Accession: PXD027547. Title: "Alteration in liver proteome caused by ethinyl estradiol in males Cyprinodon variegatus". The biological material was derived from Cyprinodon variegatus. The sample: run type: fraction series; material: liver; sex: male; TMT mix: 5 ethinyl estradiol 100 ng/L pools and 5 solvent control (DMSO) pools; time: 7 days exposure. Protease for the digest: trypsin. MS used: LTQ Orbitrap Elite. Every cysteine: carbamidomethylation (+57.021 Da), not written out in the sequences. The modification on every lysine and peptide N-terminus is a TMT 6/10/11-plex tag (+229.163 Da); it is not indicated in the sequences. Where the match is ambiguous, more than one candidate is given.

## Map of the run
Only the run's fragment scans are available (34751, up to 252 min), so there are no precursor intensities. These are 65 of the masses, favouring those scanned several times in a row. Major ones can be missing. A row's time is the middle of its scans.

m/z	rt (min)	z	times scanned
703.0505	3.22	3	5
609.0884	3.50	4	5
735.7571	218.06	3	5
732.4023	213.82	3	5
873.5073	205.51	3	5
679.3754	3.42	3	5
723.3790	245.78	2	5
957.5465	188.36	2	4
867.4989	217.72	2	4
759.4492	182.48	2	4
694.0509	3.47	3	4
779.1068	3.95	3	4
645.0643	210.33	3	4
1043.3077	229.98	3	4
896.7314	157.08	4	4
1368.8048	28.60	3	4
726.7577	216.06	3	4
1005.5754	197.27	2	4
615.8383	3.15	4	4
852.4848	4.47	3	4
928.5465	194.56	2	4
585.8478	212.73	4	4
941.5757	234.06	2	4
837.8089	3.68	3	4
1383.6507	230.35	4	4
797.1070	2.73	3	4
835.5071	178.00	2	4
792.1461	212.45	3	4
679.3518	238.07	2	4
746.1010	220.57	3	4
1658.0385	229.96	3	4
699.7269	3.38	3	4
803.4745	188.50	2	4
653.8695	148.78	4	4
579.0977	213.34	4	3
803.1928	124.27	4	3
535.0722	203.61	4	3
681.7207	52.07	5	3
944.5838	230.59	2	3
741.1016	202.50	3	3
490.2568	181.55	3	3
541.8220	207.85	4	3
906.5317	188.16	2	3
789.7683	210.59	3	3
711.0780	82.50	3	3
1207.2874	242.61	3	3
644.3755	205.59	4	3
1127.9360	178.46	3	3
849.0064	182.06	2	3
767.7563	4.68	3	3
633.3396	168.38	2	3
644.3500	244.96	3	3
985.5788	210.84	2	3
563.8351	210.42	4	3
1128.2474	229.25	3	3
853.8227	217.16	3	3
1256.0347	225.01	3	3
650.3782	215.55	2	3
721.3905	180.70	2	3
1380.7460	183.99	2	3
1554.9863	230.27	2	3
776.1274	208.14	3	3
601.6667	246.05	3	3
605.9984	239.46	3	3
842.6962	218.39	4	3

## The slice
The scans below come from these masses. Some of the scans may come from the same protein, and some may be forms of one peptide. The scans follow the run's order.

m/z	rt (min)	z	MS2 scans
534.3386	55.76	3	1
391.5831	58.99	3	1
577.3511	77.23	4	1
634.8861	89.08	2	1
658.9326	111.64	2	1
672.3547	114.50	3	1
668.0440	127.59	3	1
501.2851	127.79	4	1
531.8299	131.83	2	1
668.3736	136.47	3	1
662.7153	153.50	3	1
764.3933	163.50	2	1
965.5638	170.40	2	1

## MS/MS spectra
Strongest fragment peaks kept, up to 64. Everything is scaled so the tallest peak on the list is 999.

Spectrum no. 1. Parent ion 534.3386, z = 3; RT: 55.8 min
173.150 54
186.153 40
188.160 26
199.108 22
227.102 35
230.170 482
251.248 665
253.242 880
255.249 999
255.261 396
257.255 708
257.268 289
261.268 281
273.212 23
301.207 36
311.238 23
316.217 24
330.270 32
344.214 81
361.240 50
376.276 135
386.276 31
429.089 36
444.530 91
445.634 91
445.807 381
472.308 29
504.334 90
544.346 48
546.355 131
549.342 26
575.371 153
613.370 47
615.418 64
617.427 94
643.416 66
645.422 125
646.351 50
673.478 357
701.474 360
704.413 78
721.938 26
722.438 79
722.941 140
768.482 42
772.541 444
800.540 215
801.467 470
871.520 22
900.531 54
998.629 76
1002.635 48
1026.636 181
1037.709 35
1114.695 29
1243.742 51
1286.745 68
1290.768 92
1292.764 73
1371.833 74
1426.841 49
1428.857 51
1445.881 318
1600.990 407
ID: NKVPEAQK, probability 99%
From: Cytochrome c oxidase subunit 7A1, mitochondrial (A0A3Q2FM07)
Fragment assignments: 230.17 -> whole tag, 316.22 -> a1, 344.21 -> b1, 376.28 -> y1, 504.33 -> y2, 549.34 -> b6(2+), 575.37 -> y3, 613.37 -> b7(2+), 673.48 -> a2, 701.47 -> b2, 704.41 -> y4, 772.54 -> a3, 800.54 -> b3, 801.47 -> y5, 900.53 -> y6, 1026.64 -> b5, 1600.99 -> prec

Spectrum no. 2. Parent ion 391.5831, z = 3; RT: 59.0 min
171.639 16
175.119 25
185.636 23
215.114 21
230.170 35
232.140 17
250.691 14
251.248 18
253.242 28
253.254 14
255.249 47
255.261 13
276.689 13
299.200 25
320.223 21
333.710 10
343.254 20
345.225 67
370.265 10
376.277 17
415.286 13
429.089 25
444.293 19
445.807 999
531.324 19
ID: not identified

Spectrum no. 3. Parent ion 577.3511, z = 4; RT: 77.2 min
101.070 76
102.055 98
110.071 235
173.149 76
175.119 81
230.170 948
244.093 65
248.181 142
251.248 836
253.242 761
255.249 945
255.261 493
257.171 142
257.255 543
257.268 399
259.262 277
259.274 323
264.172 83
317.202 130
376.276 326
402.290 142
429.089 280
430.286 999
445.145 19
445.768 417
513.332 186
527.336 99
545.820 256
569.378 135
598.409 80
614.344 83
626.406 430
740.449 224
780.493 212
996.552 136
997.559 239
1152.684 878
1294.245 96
ID: SLPVNEAQTKPAVHK, probability 99%
From: FAM3 metabolism regulating signaling molecule C (A0A3Q2FZX3)
Fragment assignments: 101.07 -> immonium Q, 102.06 -> immonium E, 110.07 -> immonium H, 230.17 -> whole tag, 257.17 -> y2(2+), 317.20 -> b1, 376.28 -> y1, 402.29 -> a2, 430.29 -> b2, 445.77 -> y12(4+), 513.33 -> y2, 527.34 -> b3, 569.38 -> y6(2+), 598.41 -> a4, 626.41 -> b4, 740.45 -> b5, 780.49 -> y5

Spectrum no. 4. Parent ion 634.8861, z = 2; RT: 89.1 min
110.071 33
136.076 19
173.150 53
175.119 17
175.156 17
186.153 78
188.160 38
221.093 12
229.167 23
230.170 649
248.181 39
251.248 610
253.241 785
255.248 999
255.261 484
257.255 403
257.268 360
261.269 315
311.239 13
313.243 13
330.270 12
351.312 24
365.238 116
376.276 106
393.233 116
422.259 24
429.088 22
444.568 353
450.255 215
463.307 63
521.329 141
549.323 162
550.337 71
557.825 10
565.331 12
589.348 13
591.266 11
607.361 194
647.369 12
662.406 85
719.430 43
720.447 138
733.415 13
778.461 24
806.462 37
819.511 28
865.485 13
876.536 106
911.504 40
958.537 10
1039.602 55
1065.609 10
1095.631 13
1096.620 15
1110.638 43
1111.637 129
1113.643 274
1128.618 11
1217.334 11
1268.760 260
ID: YGVLGSSK, probability 99%
From: 1-acylglycerol-3-phosphate O-acyltransferase 3 (A0A3Q2D6Z4)
Fragment assignments: 136.08 -> immonium Y, 230.17 -> whole tag, 365.24 -> a1, 376.28 -> y1, 393.23 -> b1, 422.26 -> a2, 450.26 -> b2, 463.31 -> y2, 521.33 -> a3, 549.32 -> b3, 550.34 -> y3, 589.35 -> y4-18, 607.36 -> y4, 662.41 -> b4, 719.43 -> b5, 720.45 -> y5, 778.46 -> a6, 806.46 -> b6, 819.51 -> y6, 876.54 -> y7, 1268.76 -> prec

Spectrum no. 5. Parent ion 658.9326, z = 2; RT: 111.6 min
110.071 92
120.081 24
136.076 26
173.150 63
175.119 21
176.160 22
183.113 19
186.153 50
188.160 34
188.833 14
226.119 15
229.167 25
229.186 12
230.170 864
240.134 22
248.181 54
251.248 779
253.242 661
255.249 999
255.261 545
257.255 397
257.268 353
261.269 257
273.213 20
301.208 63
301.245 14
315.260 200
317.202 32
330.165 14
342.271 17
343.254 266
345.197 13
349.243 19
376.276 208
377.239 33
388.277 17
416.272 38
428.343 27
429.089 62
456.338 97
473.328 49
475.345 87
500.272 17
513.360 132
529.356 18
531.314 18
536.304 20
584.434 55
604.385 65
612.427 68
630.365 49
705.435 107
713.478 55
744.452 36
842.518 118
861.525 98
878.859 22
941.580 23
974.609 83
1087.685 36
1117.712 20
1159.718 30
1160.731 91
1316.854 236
ID: LIGVTEVK, probability 99%
From: 1-acylglycerol-3-phosphate O-acyltransferase 3 (A0A3Q2D6Z4)
Fragment assignments: 230.17 -> whole tag, 315.26 -> a1, 330.17 -> VTE internal, 343.25 -> b1, 376.28 -> y1, 428.34 -> a2, 456.34 -> b2, 475.35 -> y2, 513.36 -> b3, 584.43 -> a4, 604.39 -> y3, 612.43 -> b4, 705.44 -> y4, 713.48 -> b5, 842.52 -> b6, 861.53 -> y6, 941.58 -> b7, 974.61 -> y7, 1316.85 -> prec

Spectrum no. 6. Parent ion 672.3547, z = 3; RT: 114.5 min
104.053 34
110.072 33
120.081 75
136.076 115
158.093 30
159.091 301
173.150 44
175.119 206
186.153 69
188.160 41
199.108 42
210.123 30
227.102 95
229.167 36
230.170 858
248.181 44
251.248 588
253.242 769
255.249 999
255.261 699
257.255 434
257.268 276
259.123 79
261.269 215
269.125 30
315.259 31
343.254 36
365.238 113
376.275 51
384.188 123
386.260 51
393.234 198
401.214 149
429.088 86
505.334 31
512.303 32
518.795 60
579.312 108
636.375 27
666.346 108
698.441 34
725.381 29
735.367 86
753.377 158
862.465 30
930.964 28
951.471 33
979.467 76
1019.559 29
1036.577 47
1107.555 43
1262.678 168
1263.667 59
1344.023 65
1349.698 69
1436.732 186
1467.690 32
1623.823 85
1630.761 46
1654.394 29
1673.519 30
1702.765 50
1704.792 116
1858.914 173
ID: YWSSPEMFKPER, probability 99%
From: unspecific monooxygenase (A0A3Q2CTM9)
Fragment assignments: 104.05 -> immonium M, 120.08 -> immonium F, 136.08 -> immonium Y, 158.09 -> y1-17, 159.09 -> immonium W, 175.12 -> y1, 230.17 -> whole tag, 365.24 -> a1, 384.19 -> y3-17, 393.23 -> b1, 401.21 -> y3, 518.80 -> y6(2+), 579.31 -> b2, 636.38 -> MFK internal, 666.35 -> b3, 725.38 -> a4, 735.37 -> b4-18, 753.38 -> b4, 862.47 -> PEMFK internal, 951.47 -> a6, 979.47 -> b6, 1019.56 -> y6-17, 1036.58 -> y6, 1262.68 -> y8, 1349.70 -> y9, 1436.73 -> y10

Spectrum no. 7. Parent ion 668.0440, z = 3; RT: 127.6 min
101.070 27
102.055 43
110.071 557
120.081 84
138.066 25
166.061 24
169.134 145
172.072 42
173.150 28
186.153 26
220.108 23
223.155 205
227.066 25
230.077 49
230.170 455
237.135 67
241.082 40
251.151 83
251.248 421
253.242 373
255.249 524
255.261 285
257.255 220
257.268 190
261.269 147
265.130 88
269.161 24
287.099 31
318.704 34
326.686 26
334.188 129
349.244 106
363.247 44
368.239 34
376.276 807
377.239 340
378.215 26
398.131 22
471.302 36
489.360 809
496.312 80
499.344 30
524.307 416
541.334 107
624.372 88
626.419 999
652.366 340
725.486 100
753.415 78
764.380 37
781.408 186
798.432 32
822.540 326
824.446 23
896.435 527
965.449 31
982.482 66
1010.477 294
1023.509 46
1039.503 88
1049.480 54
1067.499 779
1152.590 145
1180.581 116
ID: FFQEDNGLPVHIK, probability 99%
From: Cytochrome c oxidase subunit 7A1, mitochondrial (A0A3Q2FM07)
Fragment assignments: 101.07 -> immonium Q, 102.06 -> immonium E, 110.07 -> immonium H, 120.08 -> immonium F, 172.07 -> NG internal, 223.16 -> HI-28 internal, 230.08 -> DN internal, 230.17 -> whole tag, 237.14 -> VH internal, 251.15 -> HI internal, 287.10 -> DNG internal, 334.19 -> PVH internal, 349.24 -> a1, 363.25 -> y4(2+), 376.28 -> y1, 377.24 -> b1, 489.36 -> y2, 496.31 -> a2, 524.31 -> b2, 624.37 -> a3, 626.42 -> y3, 652.37 -> b3, 725.49 -> y4, 753.42 -> a4, 764.38 -> b4-17, 781.41 -> b4, 822.54 -> y5, 896.44 -> b5, 982.48 -> a6, 1010.48 -> b6, 1039.50 -> a7, 1049.48 -> b7-18, 1067.50 -> b7, 1152.59 -> a8, 1180.58 -> b8

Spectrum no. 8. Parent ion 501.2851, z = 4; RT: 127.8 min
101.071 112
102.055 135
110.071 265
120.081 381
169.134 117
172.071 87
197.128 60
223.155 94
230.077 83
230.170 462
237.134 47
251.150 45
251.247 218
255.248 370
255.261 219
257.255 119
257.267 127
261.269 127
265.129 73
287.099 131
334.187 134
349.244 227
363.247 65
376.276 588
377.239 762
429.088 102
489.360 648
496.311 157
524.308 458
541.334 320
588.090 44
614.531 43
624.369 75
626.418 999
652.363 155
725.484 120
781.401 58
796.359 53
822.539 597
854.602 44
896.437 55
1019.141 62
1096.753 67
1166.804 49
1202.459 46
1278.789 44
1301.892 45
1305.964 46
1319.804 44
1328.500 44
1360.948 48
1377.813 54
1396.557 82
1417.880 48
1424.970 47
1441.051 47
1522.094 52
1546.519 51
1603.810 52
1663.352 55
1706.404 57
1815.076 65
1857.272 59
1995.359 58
Same neutral mass as scan 7, at another charge and at about the same time. Shared peaks include that scan's b4, b5, y1, y2, y3, y4, y4(2+) and y5.
ID: FFQEDNGLPVHIK, probability 99%
From: Cytochrome c oxidase subunit 7A1, mitochondrial (A0A3Q2FM07)
Fragment assignments: 101.07 -> immonium Q, 102.06 -> immonium E, 110.07 -> immonium H, 120.08 -> immonium F, 169.13 -> PV-28 internal, 172.07 -> NG internal, 197.13 -> PV internal, 223.16 -> HI-28 internal, 230.08 -> DN internal, 230.17 -> whole tag, 237.13 -> VH internal, 251.15 -> HI internal, 287.10 -> DNG internal, 334.19 -> PVH internal, 349.24 -> a1, 363.25 -> y4(2+), 376.28 -> y1, 377.24 -> b1, 489.36 -> y2, 496.31 -> a2, 524.31 -> b2, 624.37 -> a3, 626.42 -> y3, 652.36 -> b3, 725.48 -> y4, 781.40 -> b4, 822.54 -> y5, 896.44 -> b5

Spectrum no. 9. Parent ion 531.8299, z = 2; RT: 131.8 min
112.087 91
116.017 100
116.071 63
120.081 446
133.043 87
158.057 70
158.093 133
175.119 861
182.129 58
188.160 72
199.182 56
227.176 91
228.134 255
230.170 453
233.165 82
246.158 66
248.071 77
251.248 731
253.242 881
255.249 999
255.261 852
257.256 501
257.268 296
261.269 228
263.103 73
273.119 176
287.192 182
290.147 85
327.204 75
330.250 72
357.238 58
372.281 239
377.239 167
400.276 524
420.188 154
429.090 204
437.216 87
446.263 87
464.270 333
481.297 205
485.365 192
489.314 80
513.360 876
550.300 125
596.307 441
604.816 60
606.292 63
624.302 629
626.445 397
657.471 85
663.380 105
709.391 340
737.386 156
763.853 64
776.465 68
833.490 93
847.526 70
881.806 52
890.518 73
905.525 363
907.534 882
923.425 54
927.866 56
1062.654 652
ID: GLLLFDR, probability 95%
From: unspecific monooxygenase (A0A3Q2CTM9)
Fragment assignments: 112.09 -> immonium R-17, 120.08 -> immonium F, 158.09 -> y1-17, 175.12 -> y1, 230.17 -> whole tag, 273.12 -> y2-17, 287.19 -> b1, 290.15 -> y2, 372.28 -> a2, 400.28 -> b2, 420.19 -> y3-17, 437.22 -> y3, 485.37 -> a3, 513.36 -> b3, 550.30 -> y4, 626.45 -> b4, 663.38 -> y5, 776.47 -> y6, 1062.65 -> prec

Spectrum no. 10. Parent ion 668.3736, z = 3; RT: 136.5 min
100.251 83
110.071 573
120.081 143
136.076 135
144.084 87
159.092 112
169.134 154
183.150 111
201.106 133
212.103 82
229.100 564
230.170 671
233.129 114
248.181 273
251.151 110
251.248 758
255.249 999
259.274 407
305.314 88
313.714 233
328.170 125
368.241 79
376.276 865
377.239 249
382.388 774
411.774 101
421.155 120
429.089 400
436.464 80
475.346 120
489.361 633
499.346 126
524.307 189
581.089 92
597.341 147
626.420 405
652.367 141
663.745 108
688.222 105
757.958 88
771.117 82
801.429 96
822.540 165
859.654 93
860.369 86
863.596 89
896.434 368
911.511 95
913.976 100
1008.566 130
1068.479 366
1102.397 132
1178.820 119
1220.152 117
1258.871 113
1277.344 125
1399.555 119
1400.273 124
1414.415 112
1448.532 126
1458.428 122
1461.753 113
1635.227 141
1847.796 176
Relative to scan 8, this peptide measures about 0.99 Da heavier. The peaks in common include scan 8's b1, b2, b3, b5, y1, y2, y3 and y5.
ID: FFQEDN[Deamidated]GLPVHIK, probability 90%
From: Cytochrome c oxidase subunit 7A1, mitochondrial (A0A3Q2FM07)
Fragment assignments: 110.07 -> immonium H, 120.08 -> immonium F, 230.17 -> whole tag, 313.71 -> y3(2+), 376.28 -> y1, 377.24 -> b1, 411.77 -> y5(2+), 489.36 -> y2, 524.31 -> b2, 626.42 -> y3, 652.37 -> b3, 822.54 -> y5, 896.43 -> b5, 1068.48 -> b7

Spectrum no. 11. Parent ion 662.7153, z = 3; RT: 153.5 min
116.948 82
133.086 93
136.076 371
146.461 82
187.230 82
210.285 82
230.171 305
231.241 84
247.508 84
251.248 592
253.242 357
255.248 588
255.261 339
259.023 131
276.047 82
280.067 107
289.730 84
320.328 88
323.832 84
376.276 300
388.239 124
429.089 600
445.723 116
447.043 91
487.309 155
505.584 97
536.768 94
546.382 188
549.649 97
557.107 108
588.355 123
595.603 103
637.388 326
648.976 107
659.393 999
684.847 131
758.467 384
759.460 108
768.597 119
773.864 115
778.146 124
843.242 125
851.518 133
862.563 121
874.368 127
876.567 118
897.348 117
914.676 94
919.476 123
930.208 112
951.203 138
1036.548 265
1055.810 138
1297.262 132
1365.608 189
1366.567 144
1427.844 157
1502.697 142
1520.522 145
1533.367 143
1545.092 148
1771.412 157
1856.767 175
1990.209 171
ID: GTVTAVYDVTLNFK, probability 98%
From: 1-acylglycerol-3-phosphate O-acyltransferase 3 (A0A3Q2D6Z4)
Fragment assignments: 136.08 -> immonium Y, 230.17 -> whole tag, 376.28 -> y1, 388.24 -> b2, 487.31 -> b3, 588.36 -> b4, 637.39 -> y3, 659.39 -> b5, 758.47 -> b6, 851.52 -> y5, 1036.55 -> b8

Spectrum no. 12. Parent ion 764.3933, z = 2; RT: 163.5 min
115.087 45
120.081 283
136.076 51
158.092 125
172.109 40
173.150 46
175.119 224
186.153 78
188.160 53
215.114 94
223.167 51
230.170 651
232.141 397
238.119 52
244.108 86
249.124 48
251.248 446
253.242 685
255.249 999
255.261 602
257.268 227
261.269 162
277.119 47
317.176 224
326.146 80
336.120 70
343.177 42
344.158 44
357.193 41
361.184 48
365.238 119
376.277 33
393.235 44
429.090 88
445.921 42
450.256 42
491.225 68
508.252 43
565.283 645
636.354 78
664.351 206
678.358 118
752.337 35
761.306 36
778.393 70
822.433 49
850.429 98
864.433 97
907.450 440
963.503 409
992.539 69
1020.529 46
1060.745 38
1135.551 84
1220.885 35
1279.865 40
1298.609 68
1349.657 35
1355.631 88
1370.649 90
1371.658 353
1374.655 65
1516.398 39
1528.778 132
ID: YGDVWGLFEGR, probability 99%
From: unspecific monooxygenase (A0A3Q2CTM9)
Fragment assignments: 120.08 -> immonium F, 136.08 -> immonium Y, 158.09 -> y1-17, 175.12 -> y1, 215.11 -> y2-17, 230.17 -> whole tag, 232.14 -> y2, 343.18 -> y3-18, 344.16 -> y3-17, 357.19 -> WGL internal, 361.18 -> y3, 365.24 -> a1, 393.24 -> b1, 450.26 -> b2, 491.23 -> y4-17, 508.25 -> y4, 565.28 -> b3, 636.35 -> a4, 664.35 -> b4, 678.36 -> y6, 822.43 -> a5, 850.43 -> b5, 864.43 -> y7, 907.45 -> b6, 963.50 -> y8, 992.54 -> a7, 1020.53 -> b7, 1135.55 -> y10

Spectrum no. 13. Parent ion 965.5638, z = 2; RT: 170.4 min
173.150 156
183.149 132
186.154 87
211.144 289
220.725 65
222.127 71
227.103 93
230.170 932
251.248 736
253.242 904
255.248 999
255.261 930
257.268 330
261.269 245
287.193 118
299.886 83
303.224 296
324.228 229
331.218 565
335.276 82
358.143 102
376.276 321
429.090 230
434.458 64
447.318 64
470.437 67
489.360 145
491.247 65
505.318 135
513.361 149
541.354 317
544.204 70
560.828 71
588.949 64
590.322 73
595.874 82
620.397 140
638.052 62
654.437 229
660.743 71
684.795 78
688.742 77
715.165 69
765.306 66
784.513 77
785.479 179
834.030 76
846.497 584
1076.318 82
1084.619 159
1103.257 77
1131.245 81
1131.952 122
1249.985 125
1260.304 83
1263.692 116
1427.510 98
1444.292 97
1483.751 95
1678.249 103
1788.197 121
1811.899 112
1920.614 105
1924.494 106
ID: TPLLMIADPEMIK, probability 95%
From: unspecific monooxygenase (A0A3Q2CTM9)
Fragment assignments: 230.17 -> whole tag, 303.22 -> a1, 324.23 -> PLL internal, 331.22 -> b1, 358.14 -> PEM internal, 376.28 -> y1, 489.36 -> y2, 513.36 -> a3, 541.35 -> b3, 620.40 -> y3, 654.44 -> b4, 785.48 -> b5, 846.50 -> y5, 1084.62 -> b8

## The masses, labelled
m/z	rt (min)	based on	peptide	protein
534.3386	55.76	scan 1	NKVPEAQK	Cytochrome c oxidase subunit 7A1, mitochondrial (A0A3Q2FM07)
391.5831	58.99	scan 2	unknown	-
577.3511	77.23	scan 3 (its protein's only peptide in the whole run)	SLPVNEAQTKPAVHK	FAM3 metabolism regulating signaling molecule C (A0A3Q2FZX3) (rests on one peptide)
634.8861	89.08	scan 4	YGVLGSSK	1-acylglycerol-3-phosphate O-acyltransferase 3 (A0A3Q2D6Z4)
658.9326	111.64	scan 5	LIGVTEVK	1-acylglycerol-3-phosphate O-acyltransferase 3 (A0A3Q2D6Z4)
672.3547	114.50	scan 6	YWSSPEMFKPER	unspecific monooxygenase (A0A3Q2CTM9)
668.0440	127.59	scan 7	FFQEDNGLPVHIK	Cytochrome c oxidase subunit 7A1, mitochondrial (A0A3Q2FM07)
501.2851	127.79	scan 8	FFQEDNGLPVHIK	Cytochrome c oxidase subunit 7A1, mitochondrial (A0A3Q2FM07)
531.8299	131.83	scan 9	GLLLFDR	unspecific monooxygenase (A0A3Q2CTM9)
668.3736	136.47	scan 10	FFQEDN[Deamidated]GLPVHIK	Cytochrome c oxidase subunit 7A1, mitochondrial (A0A3Q2FM07)
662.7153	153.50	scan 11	GTVTAVYDVTLNFK	1-acylglycerol-3-phosphate O-acyltransferase 3 (A0A3Q2D6Z4)
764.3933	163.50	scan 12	YGDVWGLFEGR	unspecific monooxygenase (A0A3Q2CTM9)
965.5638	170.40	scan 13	TPLLMIADPEMIK	unspecific monooxygenase (A0A3Q2CTM9)

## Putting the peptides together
- Scans 1, 7, 8 and 10: 2 peptides of Cytochrome c oxidase subunit 7A1, mitochondrial (A0A3Q2FM07). These scans cover residues 24-44 of its 81 residues.
- Scans 4, 5 and 11: 3 peptides of 1-acylglycerol-3-phosphate O-acyltransferase 3 (A0A3Q2D6Z4). These scans cover residues 112-119, 220-233 and 355-362 of its 377 residues.
- Scans 6, 9, 12 and 13: 4 peptides of unspecific monooxygenase (A0A3Q2CTM9). These scans cover residues 55-61, 67-90 and 409-420 of its 498 residues.